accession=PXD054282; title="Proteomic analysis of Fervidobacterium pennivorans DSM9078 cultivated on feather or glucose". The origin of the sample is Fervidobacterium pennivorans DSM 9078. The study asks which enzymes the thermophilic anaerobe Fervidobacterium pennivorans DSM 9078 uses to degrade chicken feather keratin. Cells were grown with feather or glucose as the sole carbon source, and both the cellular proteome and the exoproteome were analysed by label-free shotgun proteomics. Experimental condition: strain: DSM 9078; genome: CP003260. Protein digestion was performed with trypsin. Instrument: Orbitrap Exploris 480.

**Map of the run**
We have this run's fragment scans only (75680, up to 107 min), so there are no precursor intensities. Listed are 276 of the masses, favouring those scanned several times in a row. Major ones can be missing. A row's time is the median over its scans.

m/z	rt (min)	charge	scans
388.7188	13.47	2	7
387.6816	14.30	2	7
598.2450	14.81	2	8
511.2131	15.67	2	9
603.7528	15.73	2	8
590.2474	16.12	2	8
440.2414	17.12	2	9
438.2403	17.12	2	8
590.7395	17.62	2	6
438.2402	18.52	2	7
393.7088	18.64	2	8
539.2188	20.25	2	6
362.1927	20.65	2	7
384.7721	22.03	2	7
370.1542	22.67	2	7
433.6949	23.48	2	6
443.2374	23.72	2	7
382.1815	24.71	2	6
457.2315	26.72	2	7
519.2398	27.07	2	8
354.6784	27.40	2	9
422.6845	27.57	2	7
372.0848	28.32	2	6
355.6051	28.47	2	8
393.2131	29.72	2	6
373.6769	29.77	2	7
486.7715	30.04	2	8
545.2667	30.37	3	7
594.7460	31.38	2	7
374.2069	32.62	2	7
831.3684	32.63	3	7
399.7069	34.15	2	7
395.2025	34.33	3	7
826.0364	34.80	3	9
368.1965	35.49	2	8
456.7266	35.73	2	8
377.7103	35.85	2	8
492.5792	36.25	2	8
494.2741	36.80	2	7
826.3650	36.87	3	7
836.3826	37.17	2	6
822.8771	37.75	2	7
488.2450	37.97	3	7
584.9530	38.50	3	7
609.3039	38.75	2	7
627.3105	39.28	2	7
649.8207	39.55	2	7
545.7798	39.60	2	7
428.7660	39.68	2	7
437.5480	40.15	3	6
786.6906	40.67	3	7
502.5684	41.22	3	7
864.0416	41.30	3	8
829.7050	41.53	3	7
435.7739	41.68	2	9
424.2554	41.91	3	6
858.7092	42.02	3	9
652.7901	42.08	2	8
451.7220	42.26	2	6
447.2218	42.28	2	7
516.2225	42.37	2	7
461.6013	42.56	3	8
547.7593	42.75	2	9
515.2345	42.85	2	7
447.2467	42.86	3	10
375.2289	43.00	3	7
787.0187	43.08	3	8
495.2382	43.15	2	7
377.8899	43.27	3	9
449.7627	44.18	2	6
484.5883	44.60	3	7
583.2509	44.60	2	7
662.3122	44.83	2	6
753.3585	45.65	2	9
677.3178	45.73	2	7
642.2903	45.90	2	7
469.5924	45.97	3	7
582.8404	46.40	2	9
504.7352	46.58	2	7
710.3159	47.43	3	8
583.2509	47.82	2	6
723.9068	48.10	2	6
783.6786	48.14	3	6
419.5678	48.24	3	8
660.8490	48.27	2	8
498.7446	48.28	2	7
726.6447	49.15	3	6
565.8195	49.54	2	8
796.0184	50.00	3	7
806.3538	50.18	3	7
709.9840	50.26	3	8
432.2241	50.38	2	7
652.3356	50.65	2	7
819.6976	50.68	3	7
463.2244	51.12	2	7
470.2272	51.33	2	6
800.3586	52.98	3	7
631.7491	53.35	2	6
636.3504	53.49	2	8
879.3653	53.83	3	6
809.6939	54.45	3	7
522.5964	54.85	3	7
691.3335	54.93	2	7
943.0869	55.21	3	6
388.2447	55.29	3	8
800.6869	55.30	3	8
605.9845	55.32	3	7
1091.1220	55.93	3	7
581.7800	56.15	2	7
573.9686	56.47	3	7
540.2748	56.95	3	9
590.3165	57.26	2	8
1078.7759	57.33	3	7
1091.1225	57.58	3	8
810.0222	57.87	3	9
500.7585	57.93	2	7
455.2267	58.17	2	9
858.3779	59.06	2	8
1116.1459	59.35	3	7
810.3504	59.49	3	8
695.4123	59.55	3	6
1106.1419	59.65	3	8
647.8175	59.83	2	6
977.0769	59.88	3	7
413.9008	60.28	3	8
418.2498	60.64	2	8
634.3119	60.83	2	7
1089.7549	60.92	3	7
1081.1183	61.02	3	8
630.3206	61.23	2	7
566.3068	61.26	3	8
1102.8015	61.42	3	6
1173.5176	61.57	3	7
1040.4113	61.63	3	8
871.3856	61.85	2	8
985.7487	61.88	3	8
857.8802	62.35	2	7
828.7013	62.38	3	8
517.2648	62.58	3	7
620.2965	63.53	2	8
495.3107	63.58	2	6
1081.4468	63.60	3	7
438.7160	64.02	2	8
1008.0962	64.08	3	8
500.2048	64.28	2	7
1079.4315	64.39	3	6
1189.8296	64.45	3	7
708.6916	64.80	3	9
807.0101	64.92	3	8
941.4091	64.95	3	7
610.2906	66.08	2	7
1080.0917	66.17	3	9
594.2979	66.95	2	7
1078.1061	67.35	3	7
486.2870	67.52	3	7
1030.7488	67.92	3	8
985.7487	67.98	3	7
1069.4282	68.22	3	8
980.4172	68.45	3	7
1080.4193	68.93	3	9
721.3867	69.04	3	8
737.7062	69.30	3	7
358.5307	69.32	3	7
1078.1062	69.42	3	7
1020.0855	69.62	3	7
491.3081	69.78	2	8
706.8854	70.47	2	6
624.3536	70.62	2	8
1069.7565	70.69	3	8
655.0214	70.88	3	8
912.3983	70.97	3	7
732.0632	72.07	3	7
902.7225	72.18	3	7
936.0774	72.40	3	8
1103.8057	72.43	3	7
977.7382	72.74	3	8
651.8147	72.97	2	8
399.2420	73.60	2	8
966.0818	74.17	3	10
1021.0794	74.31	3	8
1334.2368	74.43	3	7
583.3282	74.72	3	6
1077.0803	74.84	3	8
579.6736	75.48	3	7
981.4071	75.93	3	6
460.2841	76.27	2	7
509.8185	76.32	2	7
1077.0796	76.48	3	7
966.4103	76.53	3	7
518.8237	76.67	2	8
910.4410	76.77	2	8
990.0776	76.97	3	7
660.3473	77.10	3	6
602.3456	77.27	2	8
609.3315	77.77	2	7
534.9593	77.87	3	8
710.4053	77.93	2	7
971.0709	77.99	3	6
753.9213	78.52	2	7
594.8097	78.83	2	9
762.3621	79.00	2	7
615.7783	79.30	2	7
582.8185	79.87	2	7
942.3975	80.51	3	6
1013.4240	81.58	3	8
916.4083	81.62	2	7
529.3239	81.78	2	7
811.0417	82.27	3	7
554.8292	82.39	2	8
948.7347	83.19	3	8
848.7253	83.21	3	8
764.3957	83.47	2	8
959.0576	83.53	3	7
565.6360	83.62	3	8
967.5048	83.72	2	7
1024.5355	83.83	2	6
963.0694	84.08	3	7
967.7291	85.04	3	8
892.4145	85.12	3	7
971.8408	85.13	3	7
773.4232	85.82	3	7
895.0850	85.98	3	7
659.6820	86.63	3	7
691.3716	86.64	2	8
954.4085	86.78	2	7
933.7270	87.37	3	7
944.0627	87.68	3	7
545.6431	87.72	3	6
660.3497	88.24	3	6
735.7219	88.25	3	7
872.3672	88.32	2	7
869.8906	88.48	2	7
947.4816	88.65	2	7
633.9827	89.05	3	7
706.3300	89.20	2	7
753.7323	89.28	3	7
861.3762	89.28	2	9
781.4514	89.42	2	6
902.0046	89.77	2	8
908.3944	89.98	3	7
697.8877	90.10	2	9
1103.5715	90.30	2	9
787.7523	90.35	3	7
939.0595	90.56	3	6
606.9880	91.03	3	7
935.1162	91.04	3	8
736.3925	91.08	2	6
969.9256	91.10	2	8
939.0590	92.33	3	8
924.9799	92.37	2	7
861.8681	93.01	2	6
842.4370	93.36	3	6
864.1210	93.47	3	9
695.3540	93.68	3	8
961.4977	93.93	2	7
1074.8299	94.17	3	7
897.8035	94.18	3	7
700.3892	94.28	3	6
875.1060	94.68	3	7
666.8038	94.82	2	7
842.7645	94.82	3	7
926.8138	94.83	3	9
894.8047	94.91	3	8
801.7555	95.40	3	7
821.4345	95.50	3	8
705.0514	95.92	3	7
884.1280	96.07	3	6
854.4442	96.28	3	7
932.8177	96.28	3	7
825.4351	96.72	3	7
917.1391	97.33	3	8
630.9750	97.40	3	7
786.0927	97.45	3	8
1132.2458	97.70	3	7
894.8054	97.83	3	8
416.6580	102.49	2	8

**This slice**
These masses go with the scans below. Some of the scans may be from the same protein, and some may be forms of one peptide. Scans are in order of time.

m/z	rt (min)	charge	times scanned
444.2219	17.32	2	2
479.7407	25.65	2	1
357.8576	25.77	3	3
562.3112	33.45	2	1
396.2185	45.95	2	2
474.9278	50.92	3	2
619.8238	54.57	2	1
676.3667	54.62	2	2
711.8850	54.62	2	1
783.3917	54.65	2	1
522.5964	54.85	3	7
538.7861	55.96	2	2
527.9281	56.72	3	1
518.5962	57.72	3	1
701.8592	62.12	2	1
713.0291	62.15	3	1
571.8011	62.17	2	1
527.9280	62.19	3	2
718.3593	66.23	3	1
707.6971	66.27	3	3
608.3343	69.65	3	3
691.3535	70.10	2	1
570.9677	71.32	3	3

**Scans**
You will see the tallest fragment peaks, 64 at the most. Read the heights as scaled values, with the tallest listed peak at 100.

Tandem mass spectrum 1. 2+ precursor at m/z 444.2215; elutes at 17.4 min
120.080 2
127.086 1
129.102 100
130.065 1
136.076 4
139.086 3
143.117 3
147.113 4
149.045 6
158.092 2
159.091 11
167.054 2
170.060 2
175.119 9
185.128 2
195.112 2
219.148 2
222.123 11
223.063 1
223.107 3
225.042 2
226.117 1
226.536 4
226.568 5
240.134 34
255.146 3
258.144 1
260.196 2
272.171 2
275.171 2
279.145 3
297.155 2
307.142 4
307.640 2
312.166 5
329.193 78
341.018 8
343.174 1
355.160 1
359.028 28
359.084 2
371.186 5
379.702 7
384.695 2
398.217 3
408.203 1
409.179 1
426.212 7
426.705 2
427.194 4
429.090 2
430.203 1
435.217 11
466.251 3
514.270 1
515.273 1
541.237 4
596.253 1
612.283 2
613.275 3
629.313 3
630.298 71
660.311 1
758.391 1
Fragment ions: 175.119 [y1 +R], 272.171 [y2 +P], 329.193 [y3 +G], 630.298 [y5 +WD], 758.391 [y6 +K], 379.702 [y6^2+], 258.144 [b2 +EK], 158.092 [y1-17], 255.146 [y2-17], 312.166 [y3-17], 612.283 [y5-18], 613.275 [y5-17], 307.142 [y5-17^2+], 371.186 [y6-17^2+], 240.134 [b2-18], 426.212 [b3-18], 427.194 [b3-17], 541.237 [b4-18], 435.217 [prec-18^2+], 159.091 [immonium W]
Possible peptides:
1. EKWDGPR - near certain

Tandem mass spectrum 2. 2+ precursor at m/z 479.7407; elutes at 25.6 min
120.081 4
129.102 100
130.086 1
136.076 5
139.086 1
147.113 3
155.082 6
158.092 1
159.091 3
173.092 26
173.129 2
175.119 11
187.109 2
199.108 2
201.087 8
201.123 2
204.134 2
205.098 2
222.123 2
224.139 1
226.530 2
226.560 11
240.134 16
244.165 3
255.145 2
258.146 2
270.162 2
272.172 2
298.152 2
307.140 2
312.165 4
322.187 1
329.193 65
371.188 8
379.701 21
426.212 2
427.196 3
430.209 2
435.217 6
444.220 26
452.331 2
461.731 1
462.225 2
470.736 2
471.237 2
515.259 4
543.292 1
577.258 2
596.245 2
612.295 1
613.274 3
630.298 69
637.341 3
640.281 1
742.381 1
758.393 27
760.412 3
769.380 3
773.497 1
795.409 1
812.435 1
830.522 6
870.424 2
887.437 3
Against scan 1, the neutral mass is about 71.04 Da heavier. The peaks in common include scan 1's y1, y2, y3, y6 and y6^2+.
Fragment ions: 175.119 [y1 +R], 272.172 [y2 +P], 329.193 [y3 +G], 444.220 [y4 +D], 758.393 [y6 +KW], 379.701 [y6^2+], 887.437 [y7 +E], 201.087 [b2 +AE], 515.259 [b4 +KW], 158.092 [y1-17], 255.145 [y2-17], 312.165 [y3-17], 426.212 [y4-18], 427.196 [y4-17], 612.295 [y5-18], 371.188 [y6-17^2+], 435.217 [y7-18^2+], 173.092 [a2], 470.736 [prec-18^2+], 155.082 [internal GP], 240.134 [internal EK-18], 258.146 [internal EK], 430.209 [internal KWD], 159.091 [immonium W], 471.237 [prec-18^2+ 13C]
Possible peptides:
1. AEKWDGPR - near certain

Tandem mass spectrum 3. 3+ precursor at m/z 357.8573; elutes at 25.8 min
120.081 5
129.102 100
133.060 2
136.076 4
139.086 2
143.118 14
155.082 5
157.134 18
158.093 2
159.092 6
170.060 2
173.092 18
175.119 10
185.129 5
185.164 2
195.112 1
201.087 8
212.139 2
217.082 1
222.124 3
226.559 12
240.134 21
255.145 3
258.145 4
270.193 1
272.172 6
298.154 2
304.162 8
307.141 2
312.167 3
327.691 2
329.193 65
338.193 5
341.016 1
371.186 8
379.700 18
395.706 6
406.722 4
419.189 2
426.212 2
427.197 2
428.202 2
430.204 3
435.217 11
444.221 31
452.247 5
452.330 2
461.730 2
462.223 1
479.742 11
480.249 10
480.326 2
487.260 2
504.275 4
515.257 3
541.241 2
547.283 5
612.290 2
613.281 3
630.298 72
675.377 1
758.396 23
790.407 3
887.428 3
Compared with scan 2, this peptide measures about 113.08 Da heavier. Shared peaks include that scan's y1, y2, y3, y4, y6 and y6^2+.
Fragment ions: 175.119 [y1 +R], 272.172 [y2 +P], 329.193 [y3 +G], 444.221 [y4 +D], 630.298 [y5 +W], 758.396 [y6 +K], 379.700 [y6^2+], 479.742 [y8^2+ +AE], 185.129 [b2 +LA], 158.093 [y1-17], 255.145 [y2-17], 312.167 [y3-17], 426.212 [y4-18], 427.197 [y4-17], 612.290 [y5-18], 307.141 [y5-17^2+], 371.186 [y6-17^2+], 435.217 [y7-18^2+], 157.134 [a2], 155.082 [internal GP], 173.092 [internal AE-28], 201.087 [internal AE], 240.134 [internal EK-18], 258.145 [internal EK], 159.092 [immonium W]
Possible peptides:
1. LAEKWDGPR - near certain

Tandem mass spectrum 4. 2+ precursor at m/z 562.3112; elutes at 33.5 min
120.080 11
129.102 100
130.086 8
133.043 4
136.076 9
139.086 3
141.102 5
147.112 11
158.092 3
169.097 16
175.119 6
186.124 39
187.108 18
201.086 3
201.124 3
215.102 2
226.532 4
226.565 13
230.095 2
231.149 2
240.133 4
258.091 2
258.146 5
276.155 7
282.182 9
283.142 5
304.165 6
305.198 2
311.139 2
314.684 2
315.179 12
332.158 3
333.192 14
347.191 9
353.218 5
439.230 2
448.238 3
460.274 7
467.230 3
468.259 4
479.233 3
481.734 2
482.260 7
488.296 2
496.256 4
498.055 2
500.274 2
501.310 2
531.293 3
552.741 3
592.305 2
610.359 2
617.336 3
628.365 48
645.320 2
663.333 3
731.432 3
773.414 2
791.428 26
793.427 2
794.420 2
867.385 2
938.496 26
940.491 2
Fragment ions: 147.112 [y1 +K], 276.155 [y2 +E], 347.191 [y3 +A], 460.274 [y4 +L], 628.365 [y6 +PA], 314.684 [y6^2+], 791.428 [y7 +Y], 938.496 [y8 +F], 186.124 [b2 +GK], 333.192 [b3 +F], 496.256 [b4 +Y], 129.102 [y1-18], 130.086 [y1-17], 258.146 [y2-18], 610.359 [y6-18], 773.414 [y7-18], 169.097 [b2-17], 315.179 [b3-18], 479.233 [b4-17], 305.198 [a3], 468.259 [a4], 201.086 [internal AE], 282.182 [internal PAL], 283.142 [internal FY-28], 311.139 [internal FY], 332.158 [internal YPA], 353.218 [internal PALA], 439.230 [internal KFY], 482.260 [internal PALAE], 120.080 [immonium F], 136.076 [immonium Y]
Possible peptides:
1. GKFYPALAEK - near certain

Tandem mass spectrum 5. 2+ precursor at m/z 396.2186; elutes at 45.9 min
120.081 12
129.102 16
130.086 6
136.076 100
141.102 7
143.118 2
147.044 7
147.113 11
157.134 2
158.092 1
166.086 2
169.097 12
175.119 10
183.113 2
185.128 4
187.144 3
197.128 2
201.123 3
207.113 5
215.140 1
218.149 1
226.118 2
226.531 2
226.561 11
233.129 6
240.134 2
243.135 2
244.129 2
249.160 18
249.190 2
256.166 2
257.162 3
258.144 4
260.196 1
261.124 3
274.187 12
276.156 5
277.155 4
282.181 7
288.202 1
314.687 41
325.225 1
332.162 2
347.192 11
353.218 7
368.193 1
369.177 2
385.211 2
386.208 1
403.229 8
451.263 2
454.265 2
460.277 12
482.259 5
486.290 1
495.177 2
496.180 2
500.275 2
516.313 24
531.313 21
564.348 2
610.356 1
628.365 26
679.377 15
Against scan 4, the neutral mass is about 332.19 Da lighter. Shared peaks include that scan's y1, y2, y3, y4, y6 and y6^2+.
Fragment ions: 147.113 [y1 +K], 276.156 [y2 +E], 347.192 [y3 +A], 460.277 [y4 +L], 531.313 [y5 +A], 628.365 [y6 +P], 314.687 [y6^2+], 261.124 [b2 +YP], 332.162 [b3 +A], 129.102 [y1-18], 130.086 [y1-17], 258.144 [y2-18], 610.356 [y6-18], 233.129 [a2], 141.102 [internal PA-28], 157.134 [internal AL-28], 169.097 [internal PA], 185.128 [internal AL], 256.166 [internal ALA], 282.181 [internal PAL], 353.218 [internal PALA], 385.211 [internal ALAE], 482.259 [internal PALAE], 136.076 [immonium Y]
Possible peptides:
1. YPALAEK - near certain

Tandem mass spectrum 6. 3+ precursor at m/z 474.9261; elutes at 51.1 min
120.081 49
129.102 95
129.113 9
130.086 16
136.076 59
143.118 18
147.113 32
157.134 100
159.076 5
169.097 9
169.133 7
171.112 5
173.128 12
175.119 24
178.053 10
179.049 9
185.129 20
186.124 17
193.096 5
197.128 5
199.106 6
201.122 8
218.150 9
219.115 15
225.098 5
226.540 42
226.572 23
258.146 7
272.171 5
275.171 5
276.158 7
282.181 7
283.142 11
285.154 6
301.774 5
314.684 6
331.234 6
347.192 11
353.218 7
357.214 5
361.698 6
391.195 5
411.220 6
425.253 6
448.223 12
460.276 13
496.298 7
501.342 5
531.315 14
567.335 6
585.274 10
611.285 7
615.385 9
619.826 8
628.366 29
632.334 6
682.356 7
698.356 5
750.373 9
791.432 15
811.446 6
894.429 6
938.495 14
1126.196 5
Against scan 4, the neutral mass is about 299.15 Da heavier. Shared peaks include scan 4's y1, y2, y3, y4, y6, y6^2+, y7 and y8. Shifted by that mass: scan 4's b3 to 632.334 (b6 here).
Fragment ions: 147.113 [y1 +K], 276.158 [y2 +E], 347.192 [y3 +A], 460.276 [y4 +L], 531.315 [y5 +A], 628.366 [y6 +P], 314.684 [y6^2+], 791.432 [y7 +Y], 938.495 [y8 +F], 619.826 [y11^2+ +DGK], 185.129 [b2 +AI], 632.334 [b6], 129.102 [y1-18], 130.086 [y1-17], 258.146 [y2-18], 157.134 [a2], 169.097 [internal PA], 186.124 [internal GK], 282.181 [internal PAL], 353.218 [internal PALA], 120.081 [immonium F], 136.076 [immonium Y]
Possible peptides:
1. AIDGKFYPALAEK - near certain

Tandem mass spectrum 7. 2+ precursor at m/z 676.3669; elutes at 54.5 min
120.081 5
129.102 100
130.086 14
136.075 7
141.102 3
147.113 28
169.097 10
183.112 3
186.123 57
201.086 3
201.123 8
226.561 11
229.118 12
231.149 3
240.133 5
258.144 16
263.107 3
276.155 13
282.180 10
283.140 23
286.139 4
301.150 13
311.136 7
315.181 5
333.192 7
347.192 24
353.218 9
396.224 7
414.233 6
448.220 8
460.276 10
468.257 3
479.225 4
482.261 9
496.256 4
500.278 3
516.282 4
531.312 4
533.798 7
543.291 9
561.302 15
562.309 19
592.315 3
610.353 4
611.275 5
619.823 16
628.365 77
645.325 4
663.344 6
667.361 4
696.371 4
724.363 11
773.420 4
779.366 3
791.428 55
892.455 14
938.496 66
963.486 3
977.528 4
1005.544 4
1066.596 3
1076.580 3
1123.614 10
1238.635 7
Against scan 6, this peptide measures about 71.04 Da lighter. Recurring here: that scan's y2, y3, y4, y5, y6, y7, y8 and y11^2+. Moved by the same mass: scan 6's b6 to 561.302 (b5 here).
Fragment ions: 147.113 [y1 +K], 276.155 [y2 +E], 347.192 [y3 +A], 460.276 [y4 +L], 531.312 [y5 +A], 628.365 [y6 +P], 791.428 [y7 +Y], 938.496 [y8 +F], 1066.596 [y9 +K], 533.798 [y9^2+], 1123.614 [y10 +G], 562.309 [y10^2+], 1238.635 [y11 +D], 619.823 [y11^2+], 229.118 [b2 +ID], 286.139 [b3 +G], 414.233 [b4 +K], 561.302 [b5 +F], 724.363 [b6 +Y], 892.455 [b8 +PA], 1005.544 [b9 +L], 1076.580 [b10 +A], 129.102 [y1-18], 130.086 [y1-17], 610.353 [y6-18], 773.420 [y7-18], 543.291 [b5-18], 201.123 [a2], 258.144 [a3], 696.371 [a6], 667.361 [prec-18^2+], 141.102 [internal PA-28], 169.097 [internal PA], 186.123 [internal GK], 201.086 [internal AE], 282.180 [internal PAL], 301.150 [internal DGK], 311.136 [internal FY], 333.192 [internal GKF], 353.218 [internal PALA], 448.220 [internal DGKF], 479.225 [internal FYPA], 482.261 [internal PALAE], 496.256 [internal GKFY], 120.081 [immonium F], 136.075 [immonium Y]
Possible peptides:
1. IDGKFYPALAEK - near certain

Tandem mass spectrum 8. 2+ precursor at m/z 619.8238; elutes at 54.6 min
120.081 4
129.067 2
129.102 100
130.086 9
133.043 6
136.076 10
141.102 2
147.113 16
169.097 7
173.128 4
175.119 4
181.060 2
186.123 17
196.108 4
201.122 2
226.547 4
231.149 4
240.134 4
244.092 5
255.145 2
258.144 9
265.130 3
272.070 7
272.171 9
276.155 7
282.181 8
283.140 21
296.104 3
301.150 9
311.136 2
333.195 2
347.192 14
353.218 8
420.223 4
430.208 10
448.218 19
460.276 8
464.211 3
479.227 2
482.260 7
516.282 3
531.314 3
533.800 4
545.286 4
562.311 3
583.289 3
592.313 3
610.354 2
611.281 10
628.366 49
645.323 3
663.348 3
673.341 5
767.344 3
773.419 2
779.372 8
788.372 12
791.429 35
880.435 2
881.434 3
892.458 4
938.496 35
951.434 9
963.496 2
Against scan 7, the neutral mass is about 113.09 Da lighter. The peaks in common include scan 7's y3, y4, y5, y6, y7, y8, y9^2+ and y10^2+. Shifted by that mass: scan 7's b4 to 301.150 (b3 here), b5 to 448.218 (b4 here), b6 to 611.281 (b5 here), b8 to 779.372 (b7 here), b9 to 892.458 (b8 here).
Fragment ions: 147.113 [y1 +K], 276.155 [y2 +E], 347.192 [y3 +A], 460.276 [y4 +L], 531.314 [y5 +A], 628.366 [y6 +P], 791.429 [y7 +Y], 938.496 [y8 +F], 533.800 [y9^2+ +K], 562.311 [y10^2+ +G], 301.150 [b3 +DGK], 448.218 [b4 +F], 611.281 [b5 +Y], 779.372 [b7 +PA], 892.458 [b8 +L], 963.496 [b9 +A], 129.102 [y1-18], 130.086 [y1-17], 258.144 [y2-18], 610.354 [y6-18], 773.419 [y7-18], 283.140 [b3-18], 430.208 [b4-18], 420.223 [a4], 583.289 [a5], 141.102 [internal PA-28], 169.097 [internal PA], 186.123 [internal GK], 282.181 [internal PAL], 311.136 [internal FY], 353.218 [internal PALA], 479.227 [internal FYPA], 482.260 [internal PALAE], 120.081 [immonium F], 136.076 [immonium Y]
Possible peptides:
1. DGKFYPALAEK - near certain

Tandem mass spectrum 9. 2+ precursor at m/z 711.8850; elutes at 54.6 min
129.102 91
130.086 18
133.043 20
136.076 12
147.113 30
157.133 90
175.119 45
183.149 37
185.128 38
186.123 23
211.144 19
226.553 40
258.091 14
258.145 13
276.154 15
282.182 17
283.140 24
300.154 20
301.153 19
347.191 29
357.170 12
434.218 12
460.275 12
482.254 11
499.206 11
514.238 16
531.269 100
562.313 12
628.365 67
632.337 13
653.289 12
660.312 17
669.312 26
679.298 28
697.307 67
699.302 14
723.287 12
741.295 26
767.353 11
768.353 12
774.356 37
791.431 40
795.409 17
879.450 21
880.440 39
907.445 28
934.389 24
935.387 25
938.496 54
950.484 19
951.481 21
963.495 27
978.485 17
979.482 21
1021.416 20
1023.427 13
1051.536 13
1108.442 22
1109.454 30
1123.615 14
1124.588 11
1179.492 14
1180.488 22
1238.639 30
Same neutral mass as scan 6, at another charge, but 3 min later. Shared peaks include that scan's b6, y1, y2, y3, y4, y6, y7 and y8.
Fragment ions: 147.113 [y1 +K], 276.154 [y2 +E], 347.191 [y3 +A], 460.275 [y4 +L], 628.365 [y6 +PA], 791.431 [y7 +Y], 938.496 [y8 +F], 1123.615 [y10 +GK], 562.313 [y10^2+], 1238.639 [y11 +D], 185.128 [b2 +AI], 300.154 [b3 +D], 357.170 [b4 +G], 632.337 [b6 +KF], 795.409 [b7 +Y], 963.495 [b9 +PA], 482.254 [b9^2+], 129.102 [y1-18], 130.086 [y1-17], 258.145 [y2-18], 157.133 [a2], 282.182 [internal PAL], 136.076 [immonium Y]
Possible peptides:
1. AIDGKFYPALAEK - near certain

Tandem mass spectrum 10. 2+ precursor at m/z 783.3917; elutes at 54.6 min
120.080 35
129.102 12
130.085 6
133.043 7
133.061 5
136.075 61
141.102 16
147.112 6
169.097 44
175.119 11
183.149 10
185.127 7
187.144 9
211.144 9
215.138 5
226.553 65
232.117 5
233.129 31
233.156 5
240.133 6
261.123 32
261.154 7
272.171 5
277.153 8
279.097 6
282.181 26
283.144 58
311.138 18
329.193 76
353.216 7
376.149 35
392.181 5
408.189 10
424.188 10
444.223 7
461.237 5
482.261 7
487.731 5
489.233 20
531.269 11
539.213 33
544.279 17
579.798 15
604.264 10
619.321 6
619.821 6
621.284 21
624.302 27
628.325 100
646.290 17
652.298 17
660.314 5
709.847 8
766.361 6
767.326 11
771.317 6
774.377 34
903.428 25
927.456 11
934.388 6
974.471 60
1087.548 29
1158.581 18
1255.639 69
Against scan 3, the neutral mass is about 494.22 Da heavier. The peaks in common include that scan's y1, y2, y3 and y4.
Fragment ions: 175.119 [y1 +R], 272.171 [y2 +P], 329.193 [y3 +G], 444.223 [y4 +D], 646.290 [y5 +W(ox)], 774.377 [y6 +K], 903.428 [y7 +E], 974.471 [y8 +A], 487.731 [y8^2+], 1087.548 [y9 +L], 544.279 [y9^2+], 1158.581 [y10 +A], 579.798 [y10^2+], 1255.639 [y11 +P], 628.325 [y11^2+], 709.847 [y12^2+ +Y], 311.138 [b2 +FY], 408.189 [b3 +P], 619.321 [y11-18^2+], 283.144 [a2], 141.102 [internal PA-28], 169.097 [internal PA], 185.127 [internal AL], 233.129 [internal YP-28], 261.123 [internal YP], 282.181 [internal PAL], 353.216 [internal PALA], 482.261 [internal PALAE], 120.080 [immonium F], 136.075 [immonium Y], 619.821 [y11-18^2+ 13C]
Possible peptides:
1. FYPALAEKW(ox)DGPR - very likely

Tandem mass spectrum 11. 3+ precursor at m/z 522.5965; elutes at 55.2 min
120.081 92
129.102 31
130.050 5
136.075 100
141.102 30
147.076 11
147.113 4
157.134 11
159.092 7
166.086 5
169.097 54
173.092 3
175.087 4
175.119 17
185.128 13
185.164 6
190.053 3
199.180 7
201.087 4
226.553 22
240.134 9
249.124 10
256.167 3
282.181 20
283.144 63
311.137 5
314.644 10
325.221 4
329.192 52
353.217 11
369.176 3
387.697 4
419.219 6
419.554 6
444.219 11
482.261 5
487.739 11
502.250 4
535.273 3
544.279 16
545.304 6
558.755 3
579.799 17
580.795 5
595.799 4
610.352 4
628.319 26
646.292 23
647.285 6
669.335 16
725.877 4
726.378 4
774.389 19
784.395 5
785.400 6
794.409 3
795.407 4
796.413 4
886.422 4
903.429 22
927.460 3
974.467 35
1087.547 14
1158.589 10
Same neutral mass as scan 10, in a different charge state. Recurring here: scan 10's y7, y8, y8^2+, y9, y9^2+, y10, y10^2+ and y11^2+.
Fragment ions: 175.119 [y1 +R], 329.192 [y3 +GP], 444.219 [y4 +D], 646.292 [y5 +W(ox)], 774.389 [y6 +K], 387.697 [y6^2+], 903.429 [y7 +E], 974.467 [y8 +A], 487.739 [y8^2+], 1087.547 [y9 +L], 544.279 [y9^2+], 1158.589 [y10 +A], 579.799 [y10^2+], 628.319 [y11^2+ +P], 419.219 [y11^3+], 311.137 [b2 +FY], 314.644 [y5-18^2+], 535.273 [y9-18^2+], 283.144 [a2], 141.102 [internal PA-28], 157.134 [internal AL-28], 169.097 [internal PA], 173.092 [internal AE-28], 185.128 [internal AL], 201.087 [internal AE], 256.167 [internal ALA], 282.181 [internal PAL], 353.217 [internal PALA], 482.261 [internal PALAE], 610.352 [internal PALAEK], 120.081 [immonium F], 136.075 [immonium Y], 159.092 [immonium W], 419.554 [y11^3+ 13C]
Possible peptides:
1. FYPALAEKW(ox)DGPR - very likely

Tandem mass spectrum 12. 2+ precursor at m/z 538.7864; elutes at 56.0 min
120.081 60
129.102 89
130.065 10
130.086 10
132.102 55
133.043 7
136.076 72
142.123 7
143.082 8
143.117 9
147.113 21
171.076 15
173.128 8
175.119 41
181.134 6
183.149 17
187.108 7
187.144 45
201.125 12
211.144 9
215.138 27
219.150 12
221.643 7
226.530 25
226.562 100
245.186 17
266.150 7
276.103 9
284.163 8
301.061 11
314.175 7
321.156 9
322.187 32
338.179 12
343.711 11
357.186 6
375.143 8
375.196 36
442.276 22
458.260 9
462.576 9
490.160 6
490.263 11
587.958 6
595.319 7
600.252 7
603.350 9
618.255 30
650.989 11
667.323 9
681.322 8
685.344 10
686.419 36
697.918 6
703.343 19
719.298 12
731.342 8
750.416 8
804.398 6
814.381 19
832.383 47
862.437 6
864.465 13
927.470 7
Fragment ions: 132.102 [y1 +I], 245.186 [y2 +I], 862.437 [y8], 215.138 [b2 +LT], 458.260 [b4 +KD], 703.343 [b7 +GGM], 832.383 [b8 +E], 814.381 [b8-18], 187.144 [a2]
Possible peptides:
1. LTKDGGMEII - near certain

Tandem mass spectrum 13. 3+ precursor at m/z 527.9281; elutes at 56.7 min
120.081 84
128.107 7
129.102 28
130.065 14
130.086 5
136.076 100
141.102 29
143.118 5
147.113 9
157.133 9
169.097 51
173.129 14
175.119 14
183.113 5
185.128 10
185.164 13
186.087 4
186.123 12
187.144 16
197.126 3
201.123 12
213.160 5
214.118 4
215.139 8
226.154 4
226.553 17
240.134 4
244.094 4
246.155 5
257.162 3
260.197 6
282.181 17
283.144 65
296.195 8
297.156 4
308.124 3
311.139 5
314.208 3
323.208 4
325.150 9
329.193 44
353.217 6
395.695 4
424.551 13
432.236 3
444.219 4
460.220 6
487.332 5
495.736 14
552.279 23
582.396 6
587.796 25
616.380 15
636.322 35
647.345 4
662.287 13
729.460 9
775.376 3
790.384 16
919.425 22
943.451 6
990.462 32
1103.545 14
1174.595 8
Relative to scan 10, this peptide measures about 15.99 Da heavier. The peaks in common include that scan's b2, y1, y3 and y4. Moved by the same mass, divided by the ion's charge: scan 10's y5 to 662.287, y6 to 790.384, y7 to 919.425, y8 to 990.462, y8^2+ to 495.736.
Fragment ions: 175.119 [y1 +R], 329.193 [y3 +GP], 444.219 [y4 +D], 662.287 [y5 +W(diox)], 790.384 [y6 +K], 395.695 [y6^2+], 919.425 [y7 +E], 460.220 [y7^2+], 990.462 [y8 +A], 495.736 [y8^2+], 1103.545 [y9 +L], 552.279 [y9^2+], 587.796 [y10^2+ +A], 636.322 [y11^2+ +P], 424.551 [y11^3+], 311.139 [b2 +FY], 283.144 [a2], 141.102 [internal PA-28], 157.133 [internal AL-28], 169.097 [internal PA], 185.128 [internal AL], 282.181 [internal PAL], 353.217 [internal PALA], 120.081 [immonium F], 136.076 [immonium Y]
Possible peptides:
1. FYPALAEKW(diox)DGPR - very likely

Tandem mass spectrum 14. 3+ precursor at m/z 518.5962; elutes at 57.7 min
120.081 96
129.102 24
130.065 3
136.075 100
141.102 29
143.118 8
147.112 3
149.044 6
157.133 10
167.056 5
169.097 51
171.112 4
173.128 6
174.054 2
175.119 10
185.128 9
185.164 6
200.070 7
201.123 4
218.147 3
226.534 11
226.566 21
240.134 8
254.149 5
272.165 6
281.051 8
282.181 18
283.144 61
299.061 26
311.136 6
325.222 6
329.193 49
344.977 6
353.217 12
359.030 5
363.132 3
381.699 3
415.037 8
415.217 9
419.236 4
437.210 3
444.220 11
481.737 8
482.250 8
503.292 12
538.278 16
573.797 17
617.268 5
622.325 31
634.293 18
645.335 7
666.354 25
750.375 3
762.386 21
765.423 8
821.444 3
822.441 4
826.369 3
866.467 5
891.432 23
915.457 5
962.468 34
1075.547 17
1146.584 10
Relative to scan 11, this peptide measures about 12.00 Da lighter. Shared peaks include that scan's b2, y1, y3 and y4. Shifted by that mass, divided by the ion's charge: scan 11's y5 to 634.293, y6 to 762.386, y6^2+ to 381.699, y7 to 891.432, y8 to 962.468.
Fragment ions: 175.119 [y1 +R], 329.193 [y3 +GP], 444.220 [y4 +D], 634.293 [y5 +W(kyn)], 762.386 [y6 +K], 381.699 [y6^2+], 891.432 [y7 +E], 962.468 [y8 +A], 481.737 [y8^2+], 1075.547 [y9 +L], 538.278 [y9^2+], 1146.584 [y10 +A], 573.797 [y10^2+], 622.325 [y11^2+ +P], 415.217 [y11^3+], 311.136 [b2 +FY], 617.268 [y5-17], 437.210 [y7-18^2+], 645.335 [b6-18], 283.144 [a2], 141.102 [internal PA-28], 157.133 [internal AL-28], 169.097 [internal PA], 185.128 [internal AL], 282.181 [internal PAL], 353.217 [internal PALA], 363.132 [internal W(kyn)DG], 120.081 [immonium F], 136.075 [immonium Y]
Possible peptides:
1. FYPALAEKW(kyn)DGPR - very likely

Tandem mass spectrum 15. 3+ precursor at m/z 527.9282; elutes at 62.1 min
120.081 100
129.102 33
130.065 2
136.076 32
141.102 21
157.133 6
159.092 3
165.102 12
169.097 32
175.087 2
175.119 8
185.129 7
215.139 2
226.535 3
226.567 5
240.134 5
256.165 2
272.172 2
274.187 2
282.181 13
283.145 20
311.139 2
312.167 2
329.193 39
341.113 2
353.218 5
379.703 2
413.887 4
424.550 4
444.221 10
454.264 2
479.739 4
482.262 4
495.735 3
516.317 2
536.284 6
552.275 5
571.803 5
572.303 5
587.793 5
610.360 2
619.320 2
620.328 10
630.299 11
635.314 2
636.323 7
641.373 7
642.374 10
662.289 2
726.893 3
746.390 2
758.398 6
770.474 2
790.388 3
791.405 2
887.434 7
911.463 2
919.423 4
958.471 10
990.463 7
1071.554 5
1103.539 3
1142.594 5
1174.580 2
Fragment ions: nothing assigned
Possible peptides: unassigned

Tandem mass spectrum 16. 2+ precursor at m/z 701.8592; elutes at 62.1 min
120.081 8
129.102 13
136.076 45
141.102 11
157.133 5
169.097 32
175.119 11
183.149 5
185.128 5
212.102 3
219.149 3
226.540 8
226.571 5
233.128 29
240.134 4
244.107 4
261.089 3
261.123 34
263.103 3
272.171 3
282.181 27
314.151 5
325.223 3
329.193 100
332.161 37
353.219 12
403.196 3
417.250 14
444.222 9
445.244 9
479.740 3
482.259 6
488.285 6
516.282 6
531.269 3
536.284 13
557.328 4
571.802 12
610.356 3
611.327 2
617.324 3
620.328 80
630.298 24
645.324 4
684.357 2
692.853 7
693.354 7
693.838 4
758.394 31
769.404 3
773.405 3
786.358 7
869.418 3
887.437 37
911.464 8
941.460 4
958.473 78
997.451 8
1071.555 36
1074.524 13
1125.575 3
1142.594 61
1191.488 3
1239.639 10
Against scan 3, the neutral mass is about 331.15 Da heavier. The peaks in common include that scan's y1, y2, y3, y4, y5, y6 and y8^2+. Moved by the same mass: that scan's b2 to 516.282 (b5 here).
Fragment ions: 175.119 [y1 +R], 272.171 [y2 +P], 329.193 [y3 +G], 444.222 [y4 +D], 630.298 [y5 +W], 758.394 [y6 +K], 887.437 [y7 +E], 958.473 [y8 +A], 479.740 [y8^2+], 1071.555 [y9 +L], 536.284 [y9^2+], 1142.594 [y10 +A], 571.802 [y10^2+], 1239.639 [y11 +P], 620.328 [y11^2+], 261.123 [b2 +YP], 332.161 [b3 +A], 445.244 [b4 +L], 516.282 [b5 +A], 645.324 [b6 +E], 1074.524 [b9 +KWD], 869.418 [y7-18], 1125.575 [y10-17], 611.327 [y11-18^2+], 314.151 [b3-18], 233.128 [a2], 417.250 [a4], 488.285 [a5], 692.853 [prec-18^2+], 141.102 [internal PA-28], 157.133 [internal AL-28], 169.097 [internal PA], 185.128 [internal AL], 282.181 [internal PAL], 353.219 [internal PALA], 482.259 [internal PALAE], 610.356 [internal PALAEK], 136.076 [immonium Y], 693.354 [prec-18^2+ 13C]
Possible peptides:
1. YPALAEKWDGPR - near certain

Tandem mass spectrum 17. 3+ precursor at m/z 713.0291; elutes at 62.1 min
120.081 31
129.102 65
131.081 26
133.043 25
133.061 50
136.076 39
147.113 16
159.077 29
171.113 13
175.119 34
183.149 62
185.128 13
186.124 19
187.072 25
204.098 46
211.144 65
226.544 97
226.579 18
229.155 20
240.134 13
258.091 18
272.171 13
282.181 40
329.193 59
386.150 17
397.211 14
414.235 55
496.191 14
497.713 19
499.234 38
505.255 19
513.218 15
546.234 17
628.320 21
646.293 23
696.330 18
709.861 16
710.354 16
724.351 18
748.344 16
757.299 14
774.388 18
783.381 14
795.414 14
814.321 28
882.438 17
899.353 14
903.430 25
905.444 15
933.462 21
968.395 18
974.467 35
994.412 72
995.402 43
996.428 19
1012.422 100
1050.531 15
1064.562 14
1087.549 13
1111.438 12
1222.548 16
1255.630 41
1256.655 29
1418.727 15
Compared with scan 10, the neutral mass is about 571.30 Da heavier. The peaks in common include that scan's y5, y6, y7, y8, y9, y11, y11^2+ and y12^2+. Moved by the same mass: that scan's b2 to 882.438 (b8 here).
Fragment ions: 175.119 [y1 +R], 272.171 [y2 +P], 329.193 [y3 +G], 646.293 [y5 +W(ox)D], 774.388 [y6 +K], 903.430 [y7 +E], 974.467 [y8 +A], 1087.549 [y9 +L], 1255.630 [y11 +PA], 628.320 [y11^2+], 1418.727 [y12 +Y], 709.861 [y12^2+], 783.381 [y13^2+ +F], 159.077 [b2 +SA], 882.438 [b8], 1050.531 [b10 +PA], 933.462 [b17^2+], 131.081 [a2], 282.181 [internal PAL], 414.235 [internal IDGK], 120.081 [immonium F], 136.076 [immonium Y]
Possible peptides:
1. SAIDGKFYPALAEKW(ox)DGPR - likely

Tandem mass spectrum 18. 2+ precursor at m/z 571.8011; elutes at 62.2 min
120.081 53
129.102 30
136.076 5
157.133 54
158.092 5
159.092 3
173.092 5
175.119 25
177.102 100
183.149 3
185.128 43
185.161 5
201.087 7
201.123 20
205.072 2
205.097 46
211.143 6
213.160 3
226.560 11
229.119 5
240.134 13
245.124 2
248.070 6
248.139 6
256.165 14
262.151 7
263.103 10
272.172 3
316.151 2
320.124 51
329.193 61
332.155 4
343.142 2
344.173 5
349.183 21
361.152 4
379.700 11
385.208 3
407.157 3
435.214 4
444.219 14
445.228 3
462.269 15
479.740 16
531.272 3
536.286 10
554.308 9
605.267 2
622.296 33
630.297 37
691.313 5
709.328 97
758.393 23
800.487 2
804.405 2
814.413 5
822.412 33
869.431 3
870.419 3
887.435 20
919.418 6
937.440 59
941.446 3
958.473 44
Relative to scan 3, the neutral mass is about 71.04 Da heavier. Recurring here: scan 3's y1, y2, y3, y4, y5, y6, y6^2+ and y8^2+. Shifted by that mass: that scan's b2 to 256.165 (b3 here).
Fragment ions: 175.119 [y1 +R], 272.172 [y2 +P], 329.193 [y3 +G], 444.219 [y4 +D], 630.297 [y5 +W], 758.393 [y6 +K], 379.700 [y6^2+], 887.435 [y7 +E], 958.473 [y8 +A], 479.740 [y8^2+], 536.286 [y9^2+ +L], 185.128 [b2 +AL], 256.165 [b3 +A], 385.208 [b4 +E], 814.413 [b7 +KWD], 158.092 [y1-17], 869.431 [y7-18], 435.214 [y7-18^2+], 941.446 [y8-17], 157.133 [a2], 159.092 [immonium W]
Possible peptides:
1. ALAEKWDGPR - near certain

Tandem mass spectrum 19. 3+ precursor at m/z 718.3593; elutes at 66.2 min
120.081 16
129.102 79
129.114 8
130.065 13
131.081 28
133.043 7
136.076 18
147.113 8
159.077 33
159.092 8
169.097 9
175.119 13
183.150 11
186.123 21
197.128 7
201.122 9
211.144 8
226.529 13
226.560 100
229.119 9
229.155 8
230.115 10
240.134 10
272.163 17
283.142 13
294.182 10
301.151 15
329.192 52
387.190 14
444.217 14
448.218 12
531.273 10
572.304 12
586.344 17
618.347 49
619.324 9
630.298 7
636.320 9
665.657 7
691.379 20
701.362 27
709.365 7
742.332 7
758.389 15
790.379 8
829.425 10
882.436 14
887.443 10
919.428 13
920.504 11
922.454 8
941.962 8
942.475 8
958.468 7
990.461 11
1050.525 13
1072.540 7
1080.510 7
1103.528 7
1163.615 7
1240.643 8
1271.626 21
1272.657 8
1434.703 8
Fragment ions: nothing assigned
Possible peptides: not identified

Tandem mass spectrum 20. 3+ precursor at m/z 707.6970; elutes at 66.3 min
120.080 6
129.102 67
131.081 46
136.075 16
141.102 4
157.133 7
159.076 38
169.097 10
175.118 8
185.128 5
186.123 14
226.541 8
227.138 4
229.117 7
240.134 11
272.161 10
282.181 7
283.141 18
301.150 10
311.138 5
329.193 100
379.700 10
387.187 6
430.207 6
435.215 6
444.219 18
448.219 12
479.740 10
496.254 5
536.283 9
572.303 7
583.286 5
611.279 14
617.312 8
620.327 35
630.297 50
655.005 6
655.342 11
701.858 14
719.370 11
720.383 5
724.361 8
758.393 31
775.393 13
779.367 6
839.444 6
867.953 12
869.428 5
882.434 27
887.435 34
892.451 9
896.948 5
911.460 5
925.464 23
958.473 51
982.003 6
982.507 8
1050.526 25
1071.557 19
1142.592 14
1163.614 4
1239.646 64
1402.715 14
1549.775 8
Relative to scan 16, the neutral mass is about 718.37 Da heavier. The peaks in common include that scan's y7, y8, y8^2+, y9, y9^2+, y10, y11 and y11^2+. Moved by the same mass: scan 16's b3 to 1050.526 (b10 here), b4 to 1163.614 (b11 here).
Fragment ions: 175.118 [y1 +R], 329.193 [y3 +GP], 444.219 [y4 +D], 630.297 [y5 +W], 758.393 [y6 +K], 379.700 [y6^2+], 887.435 [y7 +E], 958.473 [y8 +A], 479.740 [y8^2+], 1071.557 [y9 +L], 536.283 [y9^2+], 1142.592 [y10 +A], 1239.646 [y11 +P], 620.327 [y11^2+], 1402.715 [y12 +Y], 701.858 [y12^2+], 1549.775 [y13 +F], 775.393 [y13^2+], 867.953 [y15^2+ +GK], 617.312 [y16^3+ +D], 982.003 [y17^2+ +I], 655.005 [y17^3+], 159.076 [b2 +SA], 272.161 [b3 +I], 387.187 [b4 +D], 572.303 [b6 +GK], 719.370 [b7 +F], 882.434 [b8 +Y], 1050.526 [b10 +PA], 1163.614 [b11 +L], 896.948 [b16^2+], 925.464 [b17^2+ +G], 869.428 [y7-18], 435.215 [y7-18^2+], 131.081 [a2], 141.102 [internal PA-28], 157.133 [internal AI-28], 169.097 [internal PA], 185.128 [internal AI], 186.123 [internal GK], 229.117 [internal ID], 282.181 [internal PAL], 283.141 [internal FY-28], 301.150 [internal DGK], 311.138 [internal FY], 430.207 [internal KWD], 448.219 [internal DGKF], 496.254 [internal GKFY], 120.080 [immonium F], 136.075 [immonium Y], 655.342 [y17^3+ 13C], 982.507 [y17^2+ 13C]
Possible peptides:
1. SAIDGKFYPALAEKWDGPR - near certain

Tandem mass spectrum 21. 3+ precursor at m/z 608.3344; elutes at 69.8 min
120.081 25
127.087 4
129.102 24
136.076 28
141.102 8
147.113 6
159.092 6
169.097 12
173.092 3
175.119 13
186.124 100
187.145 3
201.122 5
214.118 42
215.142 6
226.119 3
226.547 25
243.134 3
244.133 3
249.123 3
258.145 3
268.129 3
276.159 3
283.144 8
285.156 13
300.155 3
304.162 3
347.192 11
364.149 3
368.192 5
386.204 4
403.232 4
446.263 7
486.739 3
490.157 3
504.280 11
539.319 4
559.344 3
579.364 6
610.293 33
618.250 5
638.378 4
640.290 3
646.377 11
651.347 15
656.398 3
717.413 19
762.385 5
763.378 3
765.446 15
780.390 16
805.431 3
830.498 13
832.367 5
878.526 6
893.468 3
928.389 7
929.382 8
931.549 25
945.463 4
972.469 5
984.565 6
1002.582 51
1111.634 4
Fragment ions: 147.113 [y1 +K], 579.364 [y4 +YLR], 765.446 [y5 +W], 878.526 [y6 +I], 215.142 [b2 +LT], 258.145 [b5^2+ +KDG], 945.463 [b9], 129.102 [y1-18], 187.145 [a2], 136.076 [immonium Y], 159.092 [immonium W]
Possible peptides:
1. LTKDGGMEIIWYLRK - very likely
Probably mixed in: NVATLASLVAEK/2 at m/z 608.35, with 214.118 [b2], 276.159 [y2], 285.156 [b3], 347.192 [y3], 386.204 [b4], 446.263 [y4], 559.344 [y5], 646.377 [y6], 717.413 [y7], 830.498 [y8], 931.549 [y9], 1002.582 [y10]

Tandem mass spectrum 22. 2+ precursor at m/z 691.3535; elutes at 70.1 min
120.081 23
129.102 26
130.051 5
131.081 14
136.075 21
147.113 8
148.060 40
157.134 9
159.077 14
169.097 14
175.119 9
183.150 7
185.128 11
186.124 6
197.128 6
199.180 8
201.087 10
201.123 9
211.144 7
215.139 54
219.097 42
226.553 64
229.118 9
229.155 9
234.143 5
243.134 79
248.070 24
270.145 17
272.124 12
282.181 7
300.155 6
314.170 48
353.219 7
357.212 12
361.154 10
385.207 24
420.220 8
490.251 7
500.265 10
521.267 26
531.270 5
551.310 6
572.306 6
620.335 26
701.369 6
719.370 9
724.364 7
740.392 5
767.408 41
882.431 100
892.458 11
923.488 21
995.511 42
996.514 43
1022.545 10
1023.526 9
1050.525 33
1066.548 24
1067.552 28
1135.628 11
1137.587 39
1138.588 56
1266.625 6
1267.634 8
Compared with scan 20, this peptide measures about 739.38 Da lighter. Recurring here: that scan's b2, b6, b7, b8 and b10. Moved by the same mass: scan 20's y7 to 148.060 (y1 here), y8 to 219.097 (y2 here), y11 to 500.265 (y5 here).
Fragment ions: 148.060 [y1 +E], 219.097 [y2 +A], 500.265 [y5 +PAL], 995.511 [y9], 159.077 [b2 +SA], 572.306 [b6], 719.370 [b7 +F], 882.431 [b8 +Y], 490.251 [b9^2+ +P], 1050.525 [b10 +A], 130.051 [y1-18], 201.087 [y2-18], 314.170 [y3-18], 385.207 [y4-18], 701.369 [b7-18], 131.081 [a2], 282.181 [internal PAL], 300.155 [internal AID], 353.219 [internal PALA], 120.081 [immonium F], 136.075 [immonium Y], 996.514 [y9 13C]
Possible peptides:
1. SAIDGKFYPALAE - near certain

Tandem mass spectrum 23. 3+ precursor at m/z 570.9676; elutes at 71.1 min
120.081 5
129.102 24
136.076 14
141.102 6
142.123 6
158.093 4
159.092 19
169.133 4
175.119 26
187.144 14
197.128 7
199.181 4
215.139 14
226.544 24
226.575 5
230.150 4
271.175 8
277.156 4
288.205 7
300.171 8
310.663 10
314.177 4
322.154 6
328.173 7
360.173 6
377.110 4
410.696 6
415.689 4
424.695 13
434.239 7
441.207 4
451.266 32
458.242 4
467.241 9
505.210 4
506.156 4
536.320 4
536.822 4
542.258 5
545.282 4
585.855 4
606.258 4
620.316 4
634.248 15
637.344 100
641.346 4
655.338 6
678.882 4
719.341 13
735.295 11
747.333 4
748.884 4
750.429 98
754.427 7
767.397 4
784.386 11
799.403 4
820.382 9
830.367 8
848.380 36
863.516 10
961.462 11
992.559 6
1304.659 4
Fragment ions: 175.119 [y1 +R], 288.205 [y2 +L], 451.266 [y3 +Y], 637.344 [y4 +W], 750.429 [y5 +I], 863.516 [y6 +I], 992.559 [y7 +E], 748.884 [y12^2+], 799.403 [y13^2+ +T], 215.139 [b2 +LT], 719.341 [b7], 360.173 [b7^2+], 848.380 [b8 +E], 424.695 [b8^2+], 961.462 [b9 +I], 158.093 [y1-17], 271.175 [y2-17], 434.239 [y3-17], 620.316 [y4-17], 310.663 [y4-17^2+], 1304.659 [y11-64], 197.128 [b2-18], 655.338 [b7-64], 784.386 [b8-64], 830.367 [b8-18], 415.689 [b8-18^2+], 187.144 [a2], 820.382 [a8], 230.150 [internal TK], 277.156 [internal YL], 300.171 [internal IW], 377.110 [internal DGGM(ox)], 136.076 [immonium Y], 159.092 [immonium W]
Possible peptides:
1. LTKDGGM(ox)EIIWYLR - near certain

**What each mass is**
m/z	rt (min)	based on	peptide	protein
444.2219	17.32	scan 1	EKWDGPR	ABC-type dipeptide transport system, periplasmic component (H9UEE5)
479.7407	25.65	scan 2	AEKWDGPR	ABC-type dipeptide transport system, periplasmic component (H9UEE5)
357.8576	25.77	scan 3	LAEKWDGPR	ABC-type dipeptide transport system, periplasmic component (H9UEE5)
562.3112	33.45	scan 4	GKFYPALAEK	ABC-type dipeptide transport system, periplasmic component (H9UEE5)
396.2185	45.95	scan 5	YPALAEK	ABC-type dipeptide transport system, periplasmic component (H9UEE5)
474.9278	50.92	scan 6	AIDGKFYPALAEK	ABC-type dipeptide transport system, periplasmic component (H9UEE5)
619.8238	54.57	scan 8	DGKFYPALAEK	ABC-type dipeptide transport system, periplasmic component (H9UEE5)
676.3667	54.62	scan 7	IDGKFYPALAEK	ABC-type dipeptide transport system, periplasmic component (H9UEE5)
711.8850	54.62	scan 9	AIDGKFYPALAEK	ABC-type dipeptide transport system, periplasmic component (H9UEE5)
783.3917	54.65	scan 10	FYPALAEKW(ox)DGPR	ABC-type dipeptide transport system, periplasmic component (H9UEE5)
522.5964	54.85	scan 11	FYPALAEKW(ox)DGPR	ABC-type dipeptide transport system, periplasmic component (H9UEE5)
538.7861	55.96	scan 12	LTKDGGMEII	ABC-type dipeptide transport system, periplasmic component (H9UEE5)
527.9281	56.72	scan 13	FYPALAEKW(diox)DGPR	ABC-type dipeptide transport system, periplasmic component (H9UEE5)
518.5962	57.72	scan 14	FYPALAEKW(kyn)DGPR	ABC-type dipeptide transport system, periplasmic component (H9UEE5)
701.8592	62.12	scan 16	YPALAEKWDGPR	ABC-type dipeptide transport system, periplasmic component (H9UEE5)
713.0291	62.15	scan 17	SAIDGKFYPALAEKW(ox)DGPR (uncertain)	ABC-type dipeptide transport system, periplasmic component (H9UEE5), if the peptide is right
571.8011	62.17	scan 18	ALAEKWDGPR	ABC-type dipeptide transport system, periplasmic component (H9UEE5)
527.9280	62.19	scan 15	unlabelled	-
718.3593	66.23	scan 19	unlabelled	-
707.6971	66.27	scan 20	SAIDGKFYPALAEKWDGPR	ABC-type dipeptide transport system, periplasmic component (H9UEE5)
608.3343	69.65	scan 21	LTKDGGMEIIWYLRK	ABC-type dipeptide transport system, periplasmic component (H9UEE5)
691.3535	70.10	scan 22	SAIDGKFYPALAE	ABC-type dipeptide transport system, periplasmic component (H9UEE5)
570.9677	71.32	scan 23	LTKDGGM(ox)EIIWYLR	ABC-type dipeptide transport system, periplasmic component (H9UEE5)

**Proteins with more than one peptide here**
- Scans 1, 2, 3, 4, 5, 6, 7, 8, 9, 10, 11, 12, 13, 14, 16, 18, 20, 21, 22 and 23: 16 peptides of ABC-type dipeptide transport system, periplasmic component (Ferpe_1837, H9UEE5). These scans cover residues 73-106 of its 577 residues. Scan 17 may belong here too.